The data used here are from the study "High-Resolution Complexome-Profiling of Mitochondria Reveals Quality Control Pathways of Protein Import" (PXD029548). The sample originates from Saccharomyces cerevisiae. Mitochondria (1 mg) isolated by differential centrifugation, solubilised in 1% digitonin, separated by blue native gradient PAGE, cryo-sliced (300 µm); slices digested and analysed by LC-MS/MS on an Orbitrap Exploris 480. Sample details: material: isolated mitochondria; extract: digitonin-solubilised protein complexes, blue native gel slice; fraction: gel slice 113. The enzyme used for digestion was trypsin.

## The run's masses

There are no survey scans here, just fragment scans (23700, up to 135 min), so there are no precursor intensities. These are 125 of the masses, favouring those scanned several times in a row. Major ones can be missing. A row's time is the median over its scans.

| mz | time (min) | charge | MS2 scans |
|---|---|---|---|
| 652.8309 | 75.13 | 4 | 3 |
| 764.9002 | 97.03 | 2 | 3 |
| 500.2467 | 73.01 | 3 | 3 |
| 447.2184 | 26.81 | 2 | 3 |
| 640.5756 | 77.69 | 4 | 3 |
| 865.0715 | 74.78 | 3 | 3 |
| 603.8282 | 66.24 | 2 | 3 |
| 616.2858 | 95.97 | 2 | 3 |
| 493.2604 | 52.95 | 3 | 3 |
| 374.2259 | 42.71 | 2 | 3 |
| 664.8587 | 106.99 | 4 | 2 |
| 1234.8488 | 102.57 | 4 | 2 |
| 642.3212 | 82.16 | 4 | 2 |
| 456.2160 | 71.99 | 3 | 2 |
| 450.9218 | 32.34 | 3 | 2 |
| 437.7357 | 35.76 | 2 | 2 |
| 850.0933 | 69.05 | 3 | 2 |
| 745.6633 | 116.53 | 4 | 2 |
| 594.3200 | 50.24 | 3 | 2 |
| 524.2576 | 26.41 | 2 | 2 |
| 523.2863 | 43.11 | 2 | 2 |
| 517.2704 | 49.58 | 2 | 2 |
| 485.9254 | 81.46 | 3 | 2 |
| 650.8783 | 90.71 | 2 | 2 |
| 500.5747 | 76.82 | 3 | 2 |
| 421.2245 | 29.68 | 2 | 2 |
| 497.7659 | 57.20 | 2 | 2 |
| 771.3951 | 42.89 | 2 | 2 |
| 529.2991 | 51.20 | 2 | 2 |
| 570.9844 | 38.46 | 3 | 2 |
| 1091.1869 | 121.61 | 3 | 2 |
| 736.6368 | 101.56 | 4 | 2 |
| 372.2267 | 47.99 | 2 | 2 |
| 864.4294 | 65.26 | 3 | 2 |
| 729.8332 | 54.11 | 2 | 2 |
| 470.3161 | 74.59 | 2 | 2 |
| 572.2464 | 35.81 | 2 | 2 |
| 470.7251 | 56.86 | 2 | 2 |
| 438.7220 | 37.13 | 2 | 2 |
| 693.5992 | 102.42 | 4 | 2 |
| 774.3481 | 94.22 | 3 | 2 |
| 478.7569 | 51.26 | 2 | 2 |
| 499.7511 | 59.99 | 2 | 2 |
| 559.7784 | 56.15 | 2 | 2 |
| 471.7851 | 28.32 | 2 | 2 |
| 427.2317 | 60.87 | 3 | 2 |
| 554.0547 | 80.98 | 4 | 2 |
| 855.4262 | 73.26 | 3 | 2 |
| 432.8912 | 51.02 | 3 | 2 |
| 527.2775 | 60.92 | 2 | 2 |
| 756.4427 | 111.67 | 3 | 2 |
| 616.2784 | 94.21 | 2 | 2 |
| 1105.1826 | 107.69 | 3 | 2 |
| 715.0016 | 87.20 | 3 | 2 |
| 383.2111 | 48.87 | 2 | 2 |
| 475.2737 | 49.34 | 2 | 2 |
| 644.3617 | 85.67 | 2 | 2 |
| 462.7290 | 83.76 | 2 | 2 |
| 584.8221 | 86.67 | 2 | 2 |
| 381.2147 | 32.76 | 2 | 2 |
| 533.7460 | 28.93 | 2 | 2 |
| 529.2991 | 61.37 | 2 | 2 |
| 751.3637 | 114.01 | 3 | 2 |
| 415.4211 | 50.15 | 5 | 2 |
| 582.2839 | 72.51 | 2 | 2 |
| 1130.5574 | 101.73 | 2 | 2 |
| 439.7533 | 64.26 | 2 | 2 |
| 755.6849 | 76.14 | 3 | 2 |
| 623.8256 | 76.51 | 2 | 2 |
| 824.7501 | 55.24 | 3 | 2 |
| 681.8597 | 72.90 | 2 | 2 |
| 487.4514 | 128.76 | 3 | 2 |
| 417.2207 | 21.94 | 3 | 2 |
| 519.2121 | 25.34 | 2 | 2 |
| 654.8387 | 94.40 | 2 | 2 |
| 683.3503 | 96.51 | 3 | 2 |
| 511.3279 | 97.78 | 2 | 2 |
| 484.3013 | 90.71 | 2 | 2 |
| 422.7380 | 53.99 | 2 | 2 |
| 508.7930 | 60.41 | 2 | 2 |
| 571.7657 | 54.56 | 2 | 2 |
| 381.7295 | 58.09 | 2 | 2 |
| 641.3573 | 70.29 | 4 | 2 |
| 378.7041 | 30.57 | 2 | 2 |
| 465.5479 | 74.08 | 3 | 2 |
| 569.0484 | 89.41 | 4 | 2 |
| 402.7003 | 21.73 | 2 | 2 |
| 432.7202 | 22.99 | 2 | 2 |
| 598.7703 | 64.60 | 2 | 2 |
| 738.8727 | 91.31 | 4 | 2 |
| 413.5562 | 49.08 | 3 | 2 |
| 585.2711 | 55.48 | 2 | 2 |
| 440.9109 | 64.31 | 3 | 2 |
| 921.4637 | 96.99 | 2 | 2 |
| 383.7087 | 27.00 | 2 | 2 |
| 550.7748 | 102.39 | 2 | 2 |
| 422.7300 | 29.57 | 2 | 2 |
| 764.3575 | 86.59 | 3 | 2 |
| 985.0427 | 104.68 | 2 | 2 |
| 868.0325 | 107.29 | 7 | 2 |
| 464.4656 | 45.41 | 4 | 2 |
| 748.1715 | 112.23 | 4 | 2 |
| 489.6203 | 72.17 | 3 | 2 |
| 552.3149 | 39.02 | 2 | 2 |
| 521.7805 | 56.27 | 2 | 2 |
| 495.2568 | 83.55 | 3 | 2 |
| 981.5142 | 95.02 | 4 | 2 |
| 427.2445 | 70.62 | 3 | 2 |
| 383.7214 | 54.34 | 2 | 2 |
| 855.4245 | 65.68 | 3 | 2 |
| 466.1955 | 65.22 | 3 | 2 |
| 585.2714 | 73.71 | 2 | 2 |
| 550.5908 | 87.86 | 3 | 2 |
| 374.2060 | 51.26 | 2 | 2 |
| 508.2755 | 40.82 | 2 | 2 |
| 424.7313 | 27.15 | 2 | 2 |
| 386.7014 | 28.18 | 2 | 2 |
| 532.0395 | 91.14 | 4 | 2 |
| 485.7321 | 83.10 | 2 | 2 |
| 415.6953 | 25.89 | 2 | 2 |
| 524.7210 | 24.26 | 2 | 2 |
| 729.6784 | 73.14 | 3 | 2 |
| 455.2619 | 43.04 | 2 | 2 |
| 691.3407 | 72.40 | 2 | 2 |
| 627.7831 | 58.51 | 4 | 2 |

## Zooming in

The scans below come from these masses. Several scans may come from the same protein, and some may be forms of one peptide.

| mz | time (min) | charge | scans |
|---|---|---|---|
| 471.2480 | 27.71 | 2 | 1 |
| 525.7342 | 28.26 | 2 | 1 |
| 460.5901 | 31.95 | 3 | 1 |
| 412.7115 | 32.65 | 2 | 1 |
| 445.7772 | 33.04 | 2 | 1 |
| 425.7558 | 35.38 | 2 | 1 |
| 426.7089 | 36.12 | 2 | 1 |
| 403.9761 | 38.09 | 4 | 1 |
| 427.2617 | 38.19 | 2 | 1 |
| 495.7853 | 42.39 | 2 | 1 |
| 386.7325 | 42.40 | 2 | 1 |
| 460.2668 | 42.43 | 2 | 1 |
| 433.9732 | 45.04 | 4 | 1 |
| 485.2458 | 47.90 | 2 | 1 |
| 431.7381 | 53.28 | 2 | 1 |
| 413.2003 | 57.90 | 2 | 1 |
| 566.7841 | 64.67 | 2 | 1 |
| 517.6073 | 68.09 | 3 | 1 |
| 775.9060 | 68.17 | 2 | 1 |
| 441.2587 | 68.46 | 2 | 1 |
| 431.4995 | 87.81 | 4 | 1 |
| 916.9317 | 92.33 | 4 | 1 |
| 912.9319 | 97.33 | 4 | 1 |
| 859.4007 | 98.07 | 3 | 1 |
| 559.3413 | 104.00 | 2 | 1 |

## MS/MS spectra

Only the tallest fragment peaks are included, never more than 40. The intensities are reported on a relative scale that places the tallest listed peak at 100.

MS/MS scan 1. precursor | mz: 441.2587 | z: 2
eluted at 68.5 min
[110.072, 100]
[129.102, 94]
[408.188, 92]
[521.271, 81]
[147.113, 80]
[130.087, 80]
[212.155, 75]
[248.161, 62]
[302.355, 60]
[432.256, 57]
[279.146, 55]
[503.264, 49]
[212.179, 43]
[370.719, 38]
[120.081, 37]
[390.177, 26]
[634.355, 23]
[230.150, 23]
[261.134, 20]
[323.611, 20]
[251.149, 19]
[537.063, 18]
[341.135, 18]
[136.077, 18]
Peptide candidates:
- (fo)-IHELLTK (prob. 0.90)
Source protein: Fumarate hydratase, mitochondrial (FUM1, P08417)
Peaks accounted for: 110.072 (immonium H); 129.102 (y1-18); 130.087 (y1-17); 147.113 (y1); 230.150 (y2-18); 248.161 (y2); 251.149 (a2); 261.134 (b2-18); 279.146 (b2); 370.719 (y6(2+)); 390.177 (b3-18); 408.188 (b3); 432.256 (parent-18(2+)); 503.264 (b4-18); 521.271 (b4); 634.355 (b5)

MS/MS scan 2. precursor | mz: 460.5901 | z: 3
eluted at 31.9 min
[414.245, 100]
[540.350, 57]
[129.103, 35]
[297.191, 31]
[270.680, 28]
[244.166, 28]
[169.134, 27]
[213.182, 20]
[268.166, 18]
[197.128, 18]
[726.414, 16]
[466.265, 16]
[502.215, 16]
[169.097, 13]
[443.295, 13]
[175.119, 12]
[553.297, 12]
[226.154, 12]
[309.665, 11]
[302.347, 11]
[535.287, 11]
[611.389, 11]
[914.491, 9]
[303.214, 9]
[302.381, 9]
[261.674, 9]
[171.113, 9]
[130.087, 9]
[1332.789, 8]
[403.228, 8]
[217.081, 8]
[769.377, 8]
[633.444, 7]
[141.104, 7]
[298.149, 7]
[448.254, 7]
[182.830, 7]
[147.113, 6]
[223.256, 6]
Peptide candidates:
- PVAPTSTDAPAKPK (prob. 0.99)
Source protein: Mitochondrial distribution and morphology protein 38 (MDM38, Q08179)
Peaks accounted for: 129.103 (y1-18); 130.087 (y1-17); 141.104 (int AP-28); 147.113 (y1); 169.097 (int AP); 169.134 (a2); 171.113 (int VA); 197.128 (b2); 217.081 (int TD); 226.154 (y2-18); 244.166 (y2); 268.166 (b3); 270.680 (y5(2+)); 297.191 (int PAK); 443.295 (y4); 448.254 (b5-18); 466.265 (b5); 502.215 (int PTSTD); 535.287 (b6-18); 540.350 (y5); 553.297 (b6); 611.389 (y6); 726.414 (y7); 769.377 (b8); 914.491 (y9)

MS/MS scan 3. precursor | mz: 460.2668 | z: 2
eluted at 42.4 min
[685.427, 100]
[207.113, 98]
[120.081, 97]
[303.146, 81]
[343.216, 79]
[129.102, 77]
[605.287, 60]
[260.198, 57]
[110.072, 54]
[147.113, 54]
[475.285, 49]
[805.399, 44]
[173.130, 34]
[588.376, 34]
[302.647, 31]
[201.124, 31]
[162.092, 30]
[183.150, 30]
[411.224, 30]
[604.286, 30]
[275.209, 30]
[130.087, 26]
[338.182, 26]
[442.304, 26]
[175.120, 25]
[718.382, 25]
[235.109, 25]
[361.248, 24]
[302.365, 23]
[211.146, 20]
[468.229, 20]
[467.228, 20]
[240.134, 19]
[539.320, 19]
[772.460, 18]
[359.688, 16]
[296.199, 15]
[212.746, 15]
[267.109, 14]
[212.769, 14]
Peptide candidates:
- FSPLAEKK (prob. 0.99)
Source protein: Mitochondrial distribution and morphology protein 38 (MDM38, Q08179)
Peaks accounted for: 120.081 (immonium F); 129.102 (y1-18); 130.087 (y1-17); 147.113 (y1); 183.150 (int PL-28); 207.113 (a2); 211.146 (int PL); 235.109 (b2); 275.209 (y2); 343.216 (y6(2+)); 411.224 (int PLAE); 475.285 (y4); 539.320 (int PLAEK); 588.376 (y5); 685.427 (y6); 772.460 (y7)

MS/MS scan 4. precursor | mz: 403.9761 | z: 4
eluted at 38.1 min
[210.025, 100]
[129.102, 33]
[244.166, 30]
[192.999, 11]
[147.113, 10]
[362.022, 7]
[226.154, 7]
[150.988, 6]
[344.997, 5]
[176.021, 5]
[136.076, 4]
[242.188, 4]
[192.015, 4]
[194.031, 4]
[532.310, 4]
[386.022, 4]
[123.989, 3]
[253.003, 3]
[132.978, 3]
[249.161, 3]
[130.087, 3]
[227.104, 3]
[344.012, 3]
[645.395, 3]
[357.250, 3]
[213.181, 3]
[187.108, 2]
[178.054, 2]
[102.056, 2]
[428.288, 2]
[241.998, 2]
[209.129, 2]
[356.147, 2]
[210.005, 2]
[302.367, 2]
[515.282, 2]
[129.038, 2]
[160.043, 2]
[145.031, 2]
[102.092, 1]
Peptide candidates:
- IKTEEKPEETAIPK (prob. 0.90)
Source protein: Mitochondrial distribution and morphology protein 38 (MDM38, Q08179)
Peaks accounted for: 102.056 (immonium E); 129.102 (y1-18); 130.087 (y1-17); 147.113 (y1); 226.154 (y2-18); 242.188 (b2); 244.166 (y2); 357.250 (y3); 428.288 (y4)

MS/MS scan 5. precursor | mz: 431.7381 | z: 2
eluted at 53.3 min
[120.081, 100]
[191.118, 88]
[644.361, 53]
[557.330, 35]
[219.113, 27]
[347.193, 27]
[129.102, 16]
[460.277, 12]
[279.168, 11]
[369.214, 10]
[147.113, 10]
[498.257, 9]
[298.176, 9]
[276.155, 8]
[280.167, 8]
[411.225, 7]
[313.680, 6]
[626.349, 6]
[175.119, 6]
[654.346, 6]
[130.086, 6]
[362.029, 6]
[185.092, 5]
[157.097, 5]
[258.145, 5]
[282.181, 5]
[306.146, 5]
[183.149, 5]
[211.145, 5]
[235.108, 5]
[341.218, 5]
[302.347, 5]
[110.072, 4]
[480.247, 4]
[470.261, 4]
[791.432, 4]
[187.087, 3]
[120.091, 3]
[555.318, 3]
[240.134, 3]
Peptide candidates:
- AFSPLAEK (prob. 0.99)
Source protein: Mitochondrial distribution and morphology protein 38 (MDM38, Q08179)
Peaks accounted for: 120.081 (immonium F); 129.102 (y1-18); 130.086 (y1-17); 147.113 (y1); 157.097 (int SP-28); 183.149 (int PL-28); 185.092 (int SP); 191.118 (a2); 211.145 (int PL); 219.113 (b2); 235.108 (int FS); 258.145 (y2-18); 276.155 (y2); 279.168 (y5(2+)); 280.167 (int SPL-18); 282.181 (int PLA); 298.176 (int SPL); 306.146 (b3); 313.680 (y6-18(2+)); 347.193 (y3); 369.214 (int SPLA); 411.225 (int PLAE); 460.277 (y4); 557.330 (y5); 626.349 (y6-18); 644.361 (y6); 791.432 (y7)

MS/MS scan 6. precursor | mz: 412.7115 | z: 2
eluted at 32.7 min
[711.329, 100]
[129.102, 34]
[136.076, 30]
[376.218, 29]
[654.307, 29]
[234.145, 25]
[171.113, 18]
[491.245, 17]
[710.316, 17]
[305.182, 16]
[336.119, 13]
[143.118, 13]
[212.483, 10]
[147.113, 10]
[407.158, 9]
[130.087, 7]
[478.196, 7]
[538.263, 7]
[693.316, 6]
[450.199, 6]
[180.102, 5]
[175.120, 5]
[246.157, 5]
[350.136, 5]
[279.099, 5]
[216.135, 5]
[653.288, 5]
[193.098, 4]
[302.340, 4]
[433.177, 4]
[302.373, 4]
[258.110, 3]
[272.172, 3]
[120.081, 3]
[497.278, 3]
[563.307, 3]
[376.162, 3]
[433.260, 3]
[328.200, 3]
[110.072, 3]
Peptide candidates:
- IGYDAASK (prob. 0.99)
Source protein: Fumarate hydratase, mitochondrial (FUM1, P08417)
Peaks accounted for: 129.102 (y1-18); 130.087 (y1-17); 136.076 (immonium Y); 143.118 (a2); 147.113 (y1); 171.113 (b2); 180.102 (y4-17(2+)); 216.135 (y2-18); 234.145 (y2); 258.110 (int DAA); 279.099 (int YD); 305.182 (y3); 336.119 (int GYD); 350.136 (int YDA); 376.218 (y4); 407.158 (int GYDA); 491.245 (y5); 654.307 (y6); 693.316 (y7-18); 711.329 (y7)

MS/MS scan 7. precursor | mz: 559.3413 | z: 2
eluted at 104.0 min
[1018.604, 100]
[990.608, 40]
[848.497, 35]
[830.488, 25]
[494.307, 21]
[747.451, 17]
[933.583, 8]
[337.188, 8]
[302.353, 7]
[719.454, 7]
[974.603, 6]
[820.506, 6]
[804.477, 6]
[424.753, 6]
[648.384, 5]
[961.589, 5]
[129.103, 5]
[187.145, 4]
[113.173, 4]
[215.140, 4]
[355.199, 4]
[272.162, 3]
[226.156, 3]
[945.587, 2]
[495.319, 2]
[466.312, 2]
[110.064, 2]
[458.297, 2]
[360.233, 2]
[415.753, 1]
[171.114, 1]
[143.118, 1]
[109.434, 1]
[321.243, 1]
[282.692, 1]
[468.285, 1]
Peptide candidates: no peptide assigned

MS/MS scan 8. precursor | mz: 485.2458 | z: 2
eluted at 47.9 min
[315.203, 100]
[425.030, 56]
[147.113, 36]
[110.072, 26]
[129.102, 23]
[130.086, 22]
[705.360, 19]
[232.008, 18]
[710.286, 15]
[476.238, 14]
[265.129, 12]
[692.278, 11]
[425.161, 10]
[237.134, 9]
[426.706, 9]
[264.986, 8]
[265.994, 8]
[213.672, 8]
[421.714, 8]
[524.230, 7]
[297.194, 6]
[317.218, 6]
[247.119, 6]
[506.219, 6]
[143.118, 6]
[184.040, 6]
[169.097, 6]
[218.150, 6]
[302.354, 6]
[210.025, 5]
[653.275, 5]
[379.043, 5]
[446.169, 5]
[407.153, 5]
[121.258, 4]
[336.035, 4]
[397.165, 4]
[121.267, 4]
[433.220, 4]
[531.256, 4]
Peptide candidates:
- (fo)-VHC(cam)VEGIK (prob. 0.85)
Source protein: Fumarate hydratase, mitochondrial (FUM1, P08417)
Peaks accounted for: 110.072 (immonium H); 129.102 (y1-18); 130.086 (y1-17); 147.113 (y1); 237.134 (a2); 247.119 (b2-18); 265.129 (b2); 317.218 (y3); 397.165 (a3); 407.153 (b3-18); 421.714 (y7(2+)); 425.161 (b3); 446.169 (int C(cam)VEG); 476.238 (parent-18(2+)); 506.219 (b4-18); 524.230 (b4); 653.275 (b5); 692.278 (b6-18); 705.360 (y6); 710.286 (b6)

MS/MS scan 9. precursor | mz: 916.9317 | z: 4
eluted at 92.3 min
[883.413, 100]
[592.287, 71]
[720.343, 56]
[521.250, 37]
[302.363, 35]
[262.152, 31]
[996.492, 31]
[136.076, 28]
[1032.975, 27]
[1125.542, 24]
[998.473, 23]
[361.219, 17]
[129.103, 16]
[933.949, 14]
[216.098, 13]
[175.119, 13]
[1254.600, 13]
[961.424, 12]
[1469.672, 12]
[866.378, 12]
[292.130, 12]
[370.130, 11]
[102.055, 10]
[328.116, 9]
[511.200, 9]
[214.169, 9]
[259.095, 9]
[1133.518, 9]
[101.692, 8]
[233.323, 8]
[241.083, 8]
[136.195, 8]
Peptide candidates:
- LKDIM(ox)NDDKTIDYEGVESLSQEELYQAC(cam)VSR (prob. 0.90)
Source protein: Mitochondrial distribution and morphology protein 38 (MDM38, Q08179)
Peaks accounted for: 102.055 (immonium E); 136.076 (immonium Y); 175.119 (y1); 216.098 (int SQ); 241.083 (int EE-18); 259.095 (int EE); 262.152 (y2); 292.130 (int YQ); 361.219 (y3); 521.250 (y4); 592.287 (y5); 720.343 (y6); 866.378 (y7-17); 883.413 (y7); 933.949 (b16(2+)); 961.424 (b8); 996.492 (y8); 998.473 (b17(2+)); 1032.975 (b18-18(2+)); 1125.542 (y9); 1133.518 (b20-17(2+)); 1254.600 (y10); 1469.672 (y12)

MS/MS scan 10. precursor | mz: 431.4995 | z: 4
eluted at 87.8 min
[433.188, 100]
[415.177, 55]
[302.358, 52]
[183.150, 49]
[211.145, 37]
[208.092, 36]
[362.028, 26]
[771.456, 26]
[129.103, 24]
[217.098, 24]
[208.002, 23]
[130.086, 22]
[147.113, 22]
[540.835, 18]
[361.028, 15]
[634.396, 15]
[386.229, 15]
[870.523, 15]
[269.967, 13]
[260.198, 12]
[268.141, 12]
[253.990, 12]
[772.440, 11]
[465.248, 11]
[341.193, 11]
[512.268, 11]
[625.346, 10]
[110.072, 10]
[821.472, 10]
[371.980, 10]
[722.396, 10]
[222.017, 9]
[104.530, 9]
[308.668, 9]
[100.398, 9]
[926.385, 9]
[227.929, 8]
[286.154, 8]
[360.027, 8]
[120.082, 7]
Peptide candidates:
- ERM(ox)PLPLVHAFGVLK (prob. 0.99)
Source protein: Fumarate hydratase, mitochondrial (FUM1, P08417)
Peaks accounted for: 110.072 (immonium H); 120.082 (immonium F); 129.103 (y1-18); 130.086 (y1-17); 147.113 (y1); 183.150 (int PL-28); 208.092 (b3-18(2+)); 211.145 (int PL); 217.098 (b3(2+)); 260.198 (y2); 268.141 (b2-18); 286.154 (b2); 386.229 (y7(2+)); 415.177 (b3-18); 433.188 (b3); 540.835 (y10(2+)); 634.396 (y6); 771.456 (y7); 870.523 (y8)

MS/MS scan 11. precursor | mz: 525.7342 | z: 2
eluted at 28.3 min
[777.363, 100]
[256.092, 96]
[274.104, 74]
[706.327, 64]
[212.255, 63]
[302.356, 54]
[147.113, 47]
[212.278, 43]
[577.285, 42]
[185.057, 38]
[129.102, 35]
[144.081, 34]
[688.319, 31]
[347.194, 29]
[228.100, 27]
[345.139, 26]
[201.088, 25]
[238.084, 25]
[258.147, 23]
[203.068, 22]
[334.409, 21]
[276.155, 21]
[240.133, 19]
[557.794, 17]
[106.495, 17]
Peptide candidates:
- SEQESDEVK (prob. 0.90)
Source protein: Binder of USO1 and GRH1 protein 1 (BUG1, Q12191)
Peaks accounted for: 129.102 (y1-18); 147.113 (y1); 345.139 (b3); 577.285 (y5); 688.319 (y6-18); 706.327 (y6)

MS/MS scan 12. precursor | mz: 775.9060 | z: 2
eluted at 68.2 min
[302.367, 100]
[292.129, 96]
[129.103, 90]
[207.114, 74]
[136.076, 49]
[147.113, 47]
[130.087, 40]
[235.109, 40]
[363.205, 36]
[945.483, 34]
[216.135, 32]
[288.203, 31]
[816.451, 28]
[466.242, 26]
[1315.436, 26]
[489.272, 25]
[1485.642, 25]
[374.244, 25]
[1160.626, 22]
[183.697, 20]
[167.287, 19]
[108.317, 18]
Peptide candidates:
- AYGVSKEDLVDNLK (prob. 0.99)
Source protein: Mitochondrial distribution and morphology protein 38 (MDM38, Q08179)
Peaks accounted for: 129.103 (y1-18); 130.087 (y1-17); 136.076 (immonium Y); 147.113 (y1); 207.114 (a2); 216.135 (int SK); 235.109 (b2); 292.129 (b3); 374.244 (y3); 489.272 (y4); 816.451 (y7); 945.483 (y8); 1160.626 (y10)

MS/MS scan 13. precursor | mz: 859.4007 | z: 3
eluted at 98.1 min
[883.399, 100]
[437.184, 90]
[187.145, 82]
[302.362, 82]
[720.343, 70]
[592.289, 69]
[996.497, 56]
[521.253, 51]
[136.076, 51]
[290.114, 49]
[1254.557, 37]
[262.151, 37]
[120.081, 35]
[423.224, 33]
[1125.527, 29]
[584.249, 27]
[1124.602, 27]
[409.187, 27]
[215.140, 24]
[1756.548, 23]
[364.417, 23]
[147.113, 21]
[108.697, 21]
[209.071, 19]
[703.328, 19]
Relative to scan 9, the neutral mass is about 1088.52 Da lighter. Shared peaks include that scan's y2, y4, y5, y6, y7, y8 and y9.
Peptide candidates:
- TIDYEGVESLSQEELYQAC(cam)VSR (prob. 0.90)
Source protein: Mitochondrial distribution and morphology protein 38 (MDM38, Q08179)
Peaks accounted for: 136.076 (immonium Y); 187.145 (a2); 215.140 (b2); 262.151 (y2); 521.253 (y4); 592.289 (y5); 703.328 (y6-17); 720.343 (y6); 883.399 (y7); 996.497 (y8); 1125.527 (y9); 1254.557 (y10)

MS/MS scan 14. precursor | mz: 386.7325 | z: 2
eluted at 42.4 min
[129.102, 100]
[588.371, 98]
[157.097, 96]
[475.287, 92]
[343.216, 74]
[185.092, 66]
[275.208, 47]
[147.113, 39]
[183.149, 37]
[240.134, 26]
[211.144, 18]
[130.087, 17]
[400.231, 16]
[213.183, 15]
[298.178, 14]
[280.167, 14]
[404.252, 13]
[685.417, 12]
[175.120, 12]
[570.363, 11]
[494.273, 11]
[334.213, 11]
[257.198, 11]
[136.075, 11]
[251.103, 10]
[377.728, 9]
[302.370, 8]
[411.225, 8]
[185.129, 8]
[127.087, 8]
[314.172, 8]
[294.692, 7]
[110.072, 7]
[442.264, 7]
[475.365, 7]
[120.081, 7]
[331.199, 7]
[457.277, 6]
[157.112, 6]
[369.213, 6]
Against scan 3, this peptide measures about 147.07 Da lighter. Recurring here: that scan's y1, y2, y4, y5 and y6(2+).
Peptide candidates:
- SPLAEKK (prob. 0.99)
Source protein: Mitochondrial distribution and morphology protein 38 (MDM38, Q08179)
Peaks accounted for: 129.102 (y1-18); 130.087 (y1-17); 147.113 (y1); 157.097 (a2); 183.149 (int PL-28); 185.092 (b2); 185.129 (int LA); 211.144 (int PL); 257.198 (y2-18); 275.208 (y2); 280.167 (b3-18); 294.692 (y5(2+)); 298.178 (b3); 314.172 (int LAE); 334.213 (y6-18(2+)); 343.216 (y6(2+)); 369.213 (b4); 377.728 (parent-18(2+)); 404.252 (y3); 411.225 (int PLAE); 442.264 (int LAEK); 457.277 (y4-18); 475.287 (y4); 570.363 (y5-18); 588.371 (y5)

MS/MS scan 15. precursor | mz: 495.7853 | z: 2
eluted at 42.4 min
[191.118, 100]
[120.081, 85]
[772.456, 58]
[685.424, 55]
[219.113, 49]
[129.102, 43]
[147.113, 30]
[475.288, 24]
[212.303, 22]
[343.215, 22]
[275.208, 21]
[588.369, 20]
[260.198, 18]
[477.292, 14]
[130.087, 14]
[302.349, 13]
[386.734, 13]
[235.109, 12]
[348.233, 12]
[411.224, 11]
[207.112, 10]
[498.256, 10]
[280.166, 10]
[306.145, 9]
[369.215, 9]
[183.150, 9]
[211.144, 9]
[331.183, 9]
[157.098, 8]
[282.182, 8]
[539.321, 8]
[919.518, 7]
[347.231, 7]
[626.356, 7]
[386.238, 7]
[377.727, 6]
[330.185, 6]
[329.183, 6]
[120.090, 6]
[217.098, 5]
Compared with scan 3, the neutral mass is about 71.04 Da heavier. The peaks in common include that scan's y1, y2, y4, y5, y6, y6(2+) and y7. Shifted by that mass: that scan's b2 to 306.145 (b3 here).
Peptide candidates:
- AFSPLAEKK (prob. 0.99)
Source protein: Mitochondrial distribution and morphology protein 38 (MDM38, Q08179)
Peaks accounted for: 120.081 (immonium F); 129.102 (y1-18); 130.087 (y1-17); 147.113 (y1); 183.150 (int PL-28); 191.118 (a2); 207.112 (int FS-28); 211.144 (int PL); 217.098 (int FS-18); 219.113 (b2); 235.109 (int FS); 275.208 (y2); 282.182 (int PLA); 306.145 (b3); 329.183 (int AEK); 343.215 (y6(2+)); 369.215 (int SPLA); 377.727 (y7-18(2+)); 386.238 (y3-18); 386.734 (y7(2+)); 411.224 (int PLAE); 475.288 (y4); 539.321 (int PLAEK); 588.369 (y5); 685.424 (y6); 772.456 (y7); 919.518 (y8)

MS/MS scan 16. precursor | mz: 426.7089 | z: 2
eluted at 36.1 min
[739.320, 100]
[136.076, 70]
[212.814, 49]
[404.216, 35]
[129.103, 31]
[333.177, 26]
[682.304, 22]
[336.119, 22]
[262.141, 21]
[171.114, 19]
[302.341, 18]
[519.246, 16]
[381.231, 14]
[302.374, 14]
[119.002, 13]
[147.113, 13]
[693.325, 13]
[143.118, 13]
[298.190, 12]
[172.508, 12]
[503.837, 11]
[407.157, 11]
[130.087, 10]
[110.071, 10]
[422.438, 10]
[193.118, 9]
Compared with scan 6, the neutral mass is about 27.99 Da heavier. Recurring here: that scan's b2 and y1. Shifted by that mass: that scan's y2 to 262.141, y3 to 333.177, y4 to 404.216, y5 to 519.246, y6 to 682.304.
Peptide candidates:
- IGYDAAS(fo)K (prob. 0.90)
Source protein: Fumarate hydratase, mitochondrial (FUM1, P08417)
Peaks accounted for: 129.103 (y1-18); 130.087 (y1-17); 136.076 (immonium Y); 143.118 (a2); 147.113 (y1); 171.114 (b2); 262.141 (y2); 333.177 (y3); 336.119 (int GYD); 404.216 (y4); 407.157 (int GYDA); 519.246 (y5); 682.304 (y6); 739.320 (y7)

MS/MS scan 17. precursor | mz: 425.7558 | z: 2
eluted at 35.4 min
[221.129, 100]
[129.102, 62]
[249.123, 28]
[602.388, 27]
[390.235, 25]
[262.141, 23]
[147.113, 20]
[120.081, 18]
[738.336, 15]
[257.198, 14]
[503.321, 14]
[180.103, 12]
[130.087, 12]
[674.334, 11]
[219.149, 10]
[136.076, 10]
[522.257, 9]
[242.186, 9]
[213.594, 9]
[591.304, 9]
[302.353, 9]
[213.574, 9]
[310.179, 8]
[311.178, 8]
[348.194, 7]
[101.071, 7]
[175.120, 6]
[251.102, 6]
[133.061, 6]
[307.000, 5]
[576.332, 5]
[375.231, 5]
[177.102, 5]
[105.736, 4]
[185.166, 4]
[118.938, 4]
Peptide candidates:
- TFVIKKD (prob. 0.95)
Source protein: Mitochondrial distribution and morphology protein 38 (MDM38, Q08179)
Peaks accounted for: 120.081 (immonium F); 221.129 (a2); 242.186 (int IK); 249.123 (b2); 257.198 (int KK); 262.141 (y2); 348.194 (b3); 375.231 (y6(2+)); 390.235 (y3); 503.321 (y4); 602.388 (y5)

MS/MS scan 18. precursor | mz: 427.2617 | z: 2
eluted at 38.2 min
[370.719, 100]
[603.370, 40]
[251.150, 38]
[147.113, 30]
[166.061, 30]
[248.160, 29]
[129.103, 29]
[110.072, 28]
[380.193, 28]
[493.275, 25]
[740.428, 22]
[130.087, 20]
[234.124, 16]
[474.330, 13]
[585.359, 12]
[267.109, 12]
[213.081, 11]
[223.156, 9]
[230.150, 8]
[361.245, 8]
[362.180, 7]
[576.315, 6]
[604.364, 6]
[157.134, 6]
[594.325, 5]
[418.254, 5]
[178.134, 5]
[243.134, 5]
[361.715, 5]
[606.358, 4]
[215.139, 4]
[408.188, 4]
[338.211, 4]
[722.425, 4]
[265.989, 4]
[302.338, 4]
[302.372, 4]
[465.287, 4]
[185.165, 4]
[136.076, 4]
Compared with scan 1, this peptide measures about 27.99 Da lighter. Shared peaks include scan 1's y1, y2 and y6(2+). Moved by the same mass: scan 1's b2 to 251.150, b3 to 380.193, b4 to 493.275, b5 to 606.358.
Peptide candidates:
- IHELLTK (prob. 0.99)
Source protein: Fumarate hydratase, mitochondrial (FUM1, P08417)
Peaks accounted for: 110.072 (immonium H); 129.103 (y1-18); 130.087 (y1-17); 147.113 (y1); 215.139 (int LT); 223.156 (a2); 230.150 (y2-18); 243.134 (int EL); 248.160 (y2); 251.150 (b2); 267.109 (int HE); 361.245 (y3); 361.715 (y6-18(2+)); 362.180 (b3-18); 370.719 (y6(2+)); 380.193 (b3); 418.254 (parent-18(2+)); 474.330 (y4); 493.275 (b4); 585.359 (y5-18); 603.370 (y5); 606.358 (b5); 722.425 (y6-18); 740.428 (y6)

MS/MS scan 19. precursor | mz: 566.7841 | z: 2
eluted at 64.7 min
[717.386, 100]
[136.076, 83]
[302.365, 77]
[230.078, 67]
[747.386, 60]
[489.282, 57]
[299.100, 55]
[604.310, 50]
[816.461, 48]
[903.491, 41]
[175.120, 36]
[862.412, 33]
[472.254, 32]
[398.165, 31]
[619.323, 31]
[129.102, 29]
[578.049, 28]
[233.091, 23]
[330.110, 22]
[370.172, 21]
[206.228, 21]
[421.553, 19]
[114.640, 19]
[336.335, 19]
Peptide candidates:
- NDSVLDNLSR (prob. 0.99)
Source protein: Mitochondrial distribution and morphology protein 38 (MDM38, Q08179)
Peaks accounted for: 175.120 (y1); 230.078 (b2); 299.100 (b3-18); 398.165 (b4-18); 472.254 (y4-17); 489.282 (y4); 604.310 (y5); 717.386 (y6); 816.461 (y7); 903.491 (y8)

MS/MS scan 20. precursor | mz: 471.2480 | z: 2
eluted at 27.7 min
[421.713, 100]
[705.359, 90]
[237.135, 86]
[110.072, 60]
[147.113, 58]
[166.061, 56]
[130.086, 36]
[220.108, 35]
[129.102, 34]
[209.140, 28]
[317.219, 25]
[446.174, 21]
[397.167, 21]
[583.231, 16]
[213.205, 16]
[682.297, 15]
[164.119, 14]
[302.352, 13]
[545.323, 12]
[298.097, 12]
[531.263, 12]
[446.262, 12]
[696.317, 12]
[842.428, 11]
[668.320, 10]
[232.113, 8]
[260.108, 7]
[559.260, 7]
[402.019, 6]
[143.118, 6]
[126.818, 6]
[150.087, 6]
Compared with scan 8, this peptide measures about 28.00 Da lighter. The peaks in common include scan 8's y1, y3, y6 and y7(2+). Shifted by that mass: scan 8's b2 to 237.135, b3 to 397.167, b6 to 682.297.
Peptide candidates:
- VHC(cam)VEGIK (prob. 0.99)
Source protein: Fumarate hydratase, mitochondrial (FUM1, P08417)
Peaks accounted for: 110.072 (immonium H); 129.102 (y1-18); 130.086 (y1-17); 147.113 (y1); 209.140 (a2); 232.113 (int C(cam)V-28); 237.135 (b2); 260.108 (int C(cam)V); 298.097 (int HC(cam)); 317.219 (y3); 397.167 (b3); 421.713 (y7(2+)); 446.174 (int C(cam)VEG); 446.262 (y4); 682.297 (b6); 705.359 (y6); 842.428 (y7)

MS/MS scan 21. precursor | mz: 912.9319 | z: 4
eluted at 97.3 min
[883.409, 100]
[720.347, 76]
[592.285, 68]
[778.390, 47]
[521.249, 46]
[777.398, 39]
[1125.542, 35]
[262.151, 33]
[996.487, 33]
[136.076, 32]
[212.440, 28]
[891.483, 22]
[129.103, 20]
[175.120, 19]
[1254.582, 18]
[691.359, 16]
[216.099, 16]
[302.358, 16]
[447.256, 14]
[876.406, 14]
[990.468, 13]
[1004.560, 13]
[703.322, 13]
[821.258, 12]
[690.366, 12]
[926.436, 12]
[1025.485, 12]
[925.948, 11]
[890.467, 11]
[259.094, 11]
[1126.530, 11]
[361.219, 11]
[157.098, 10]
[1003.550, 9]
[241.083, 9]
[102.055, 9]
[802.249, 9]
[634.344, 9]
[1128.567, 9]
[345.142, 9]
Compared with scan 9, the neutral mass is about 16.00 Da lighter. Shared peaks include that scan's y3, y4, y5, y6, y7, y8, y9 and y10. Shifted by that mass, divided by the ion's charge: that scan's b16(2+) to 925.948, b17(2+) to 990.468.
Peptide candidates:
- LKDIMNDDKTIDYEGVESLSQEELYQAC(cam)VSR (prob. 0.90)
Source protein: Mitochondrial distribution and morphology protein 38 (MDM38, Q08179)
Peaks accounted for: 102.055 (immonium E); 129.103 (int GV-28); 136.076 (immonium Y); 157.098 (int GV); 175.120 (y1); 216.099 (int SQ); 241.083 (int EE-18); 259.094 (int EE); 262.151 (y2); 345.142 (int SQE); 361.219 (y3); 521.249 (y4); 592.285 (y5); 703.322 (y6-17); 720.347 (y6); 876.406 (b15(2+)); 883.409 (y7); 925.948 (b16(2+)); 990.468 (b17(2+)); 996.487 (y8); 1025.485 (b18-17(2+)); 1125.542 (y9); 1254.582 (y10)

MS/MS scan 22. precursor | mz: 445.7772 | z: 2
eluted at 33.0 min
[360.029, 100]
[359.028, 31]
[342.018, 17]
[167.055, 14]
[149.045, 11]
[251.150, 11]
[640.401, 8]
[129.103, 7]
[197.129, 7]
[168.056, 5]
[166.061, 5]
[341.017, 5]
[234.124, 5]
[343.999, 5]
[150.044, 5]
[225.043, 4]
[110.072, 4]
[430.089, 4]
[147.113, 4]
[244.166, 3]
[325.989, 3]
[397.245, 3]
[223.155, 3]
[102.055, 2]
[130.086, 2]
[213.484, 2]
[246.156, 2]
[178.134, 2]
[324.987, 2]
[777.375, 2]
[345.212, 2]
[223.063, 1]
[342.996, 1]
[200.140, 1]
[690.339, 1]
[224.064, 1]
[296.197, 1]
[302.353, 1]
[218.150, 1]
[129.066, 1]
Peptide candidates:
- LHPVVTPK (prob. 0.90)
Source protein: ATP synthase subunit e, mitochondrial (TIM11, P81449)
Peaks accounted for: 110.072 (immonium H); 129.103 (y1-18); 130.086 (y1-17); 147.113 (y1); 223.155 (a2); 244.166 (y2); 251.150 (b2); 345.212 (y3); 640.401 (y6)

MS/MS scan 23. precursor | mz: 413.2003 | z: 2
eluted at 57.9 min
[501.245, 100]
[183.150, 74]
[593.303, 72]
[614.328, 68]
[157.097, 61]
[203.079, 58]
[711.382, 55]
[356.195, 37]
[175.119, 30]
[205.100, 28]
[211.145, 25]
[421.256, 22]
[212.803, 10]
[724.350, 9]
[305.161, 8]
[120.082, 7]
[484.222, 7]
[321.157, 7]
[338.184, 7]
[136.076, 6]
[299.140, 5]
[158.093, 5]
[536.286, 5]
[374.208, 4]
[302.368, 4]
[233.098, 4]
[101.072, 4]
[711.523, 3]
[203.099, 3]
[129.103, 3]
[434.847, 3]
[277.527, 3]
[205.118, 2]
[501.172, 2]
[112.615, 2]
Peptide candidates:
- TMGDVFR (prob. 0.99)
Source protein: Mitochondrial distribution and morphology protein 38 (MDM38, Q08179)
Peaks accounted for: 120.082 (immonium F); 158.093 (y1-17); 175.119 (y1); 205.100 (a2); 233.098 (b2); 305.161 (y2-17); 421.256 (y3); 536.286 (y4); 593.303 (y5); 724.350 (y6)

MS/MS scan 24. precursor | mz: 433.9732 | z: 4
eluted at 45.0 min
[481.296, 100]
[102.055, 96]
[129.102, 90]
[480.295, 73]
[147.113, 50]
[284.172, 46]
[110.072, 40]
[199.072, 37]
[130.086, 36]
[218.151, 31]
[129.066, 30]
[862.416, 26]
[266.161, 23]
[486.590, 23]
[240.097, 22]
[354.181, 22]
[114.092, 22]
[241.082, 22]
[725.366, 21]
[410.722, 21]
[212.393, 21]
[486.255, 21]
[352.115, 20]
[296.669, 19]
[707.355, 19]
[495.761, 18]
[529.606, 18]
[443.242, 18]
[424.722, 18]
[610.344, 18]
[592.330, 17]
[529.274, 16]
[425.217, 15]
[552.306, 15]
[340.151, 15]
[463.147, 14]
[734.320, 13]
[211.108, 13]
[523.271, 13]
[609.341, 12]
Peptide candidates:
- EQEELIKKEEEEAK as its M+1 isotope (prob. 0.90)
Source protein: Mitochondrial distribution and morphology protein 38 (MDM38, Q08179)
Peaks accounted for: 102.055 (a1); 129.102 (y1-18); 130.086 (y1-17); 147.113 (y1); 218.151 (y2); 240.097 (b2-18); 241.082 (b2-17); 495.761 (y8(2+)); 552.306 (y9(2+)); 734.320 (y6); 862.416 (y7)

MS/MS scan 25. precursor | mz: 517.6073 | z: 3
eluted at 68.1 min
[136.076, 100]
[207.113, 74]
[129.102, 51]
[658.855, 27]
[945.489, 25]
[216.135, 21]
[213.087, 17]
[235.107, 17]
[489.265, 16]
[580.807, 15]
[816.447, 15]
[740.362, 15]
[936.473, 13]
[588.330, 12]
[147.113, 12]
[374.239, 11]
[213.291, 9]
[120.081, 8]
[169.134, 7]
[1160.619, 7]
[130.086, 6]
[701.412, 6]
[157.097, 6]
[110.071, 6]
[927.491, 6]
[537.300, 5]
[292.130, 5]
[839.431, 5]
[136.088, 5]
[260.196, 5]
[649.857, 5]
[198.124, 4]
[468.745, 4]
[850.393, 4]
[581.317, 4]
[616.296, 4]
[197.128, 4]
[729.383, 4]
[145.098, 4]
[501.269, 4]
The same neutral mass as scan 12, in a different charge state and at about the same time. Shared peaks include that scan's b2, b3, y1, y3, y4, y7, y8 and y10.
Peptide candidates:
- AYGVSKEDLVDNLK (prob. 0.99)
Source protein: Mitochondrial distribution and morphology protein 38 (MDM38, Q08179)
Peaks accounted for: 129.102 (y1-18); 130.086 (y1-17); 136.076 (immonium Y); 147.113 (y1); 157.097 (int GV); 198.124 (int SK-18); 207.113 (a2); 216.135 (int SK); 235.107 (b2); 260.196 (y2); 292.130 (b3); 374.239 (y3); 489.265 (y4); 537.300 (y9(2+)); 580.807 (y10(2+)); 588.330 (y5); 649.857 (y12-18(2+)); 658.855 (y12(2+)); 701.412 (y6); 816.447 (y7); 850.393 (b8); 945.489 (y8); 1160.619 (y10)

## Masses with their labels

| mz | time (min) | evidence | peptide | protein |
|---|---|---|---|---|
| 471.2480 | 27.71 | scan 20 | VHC(cam)VEGIK | FUM1 |
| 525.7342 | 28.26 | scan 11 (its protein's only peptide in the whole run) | SEQESDEVK | BUG1 (rests on one peptide) |
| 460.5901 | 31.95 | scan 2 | PVAPTSTDAPAKPK | MDM38 |
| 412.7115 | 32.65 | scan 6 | IGYDAASK | FUM1 |
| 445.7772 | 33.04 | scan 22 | LHPVVTPK | TIM11 |
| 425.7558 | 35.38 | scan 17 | TFVIKKD | MDM38 |
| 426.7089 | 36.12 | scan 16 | IGYDAAS(fo)K | FUM1 |
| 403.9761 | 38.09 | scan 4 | IKTEEKPEETAIPK | MDM38 |
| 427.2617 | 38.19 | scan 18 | IHELLTK | FUM1 |
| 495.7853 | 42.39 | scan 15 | AFSPLAEKK | MDM38 |
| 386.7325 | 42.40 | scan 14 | SPLAEKK | MDM38 |
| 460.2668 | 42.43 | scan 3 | FSPLAEKK | MDM38 |
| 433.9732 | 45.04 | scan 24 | EQEELIKKEEEEAK as its M+1 isotope | MDM38 |
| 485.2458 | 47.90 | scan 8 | (fo)-VHC(cam)VEGIK | FUM1 |
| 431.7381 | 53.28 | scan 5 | AFSPLAEK | MDM38 |
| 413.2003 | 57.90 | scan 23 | TMGDVFR | MDM38 |
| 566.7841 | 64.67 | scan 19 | NDSVLDNLSR | MDM38 |
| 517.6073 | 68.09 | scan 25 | AYGVSKEDLVDNLK | MDM38 |
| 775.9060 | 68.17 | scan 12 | AYGVSKEDLVDNLK | MDM38 |
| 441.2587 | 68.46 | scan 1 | (fo)-IHELLTK | FUM1 |
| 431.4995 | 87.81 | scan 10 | ERM(ox)PLPLVHAFGVLK | FUM1 |
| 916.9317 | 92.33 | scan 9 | LKDIM(ox)NDDKTIDYEGVESLSQEELYQAC(cam)VSR | MDM38 |
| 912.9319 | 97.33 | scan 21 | LKDIMNDDKTIDYEGVESLSQEELYQAC(cam)VSR | MDM38 |
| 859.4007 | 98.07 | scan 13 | TIDYEGVESLSQEELYQAC(cam)VSR | MDM38 |
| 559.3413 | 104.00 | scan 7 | unknown | - |

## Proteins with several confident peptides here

- Scans 1, 6, 8, 10, 16, 18 and 20: 4 peptides of Fumarate hydratase, mitochondrial (FUM1, P08417). These scans cover residues 64-78, 410-417, 423-429 and 441-448 of its 488 residues.
- Scans 2, 3, 4, 5, 9, 12, 13, 14, 15, 17, 19, 21, 23, 24 and 25: 13 peptides of Mitochondrial distribution and morphology protein 38 (MDM38, Q08179). These scans cover residues 67-80, 132-138, 250-259, 288-318, 322-335, 370-378, 435-448, 520-533 and 567-573 of its 573 residues.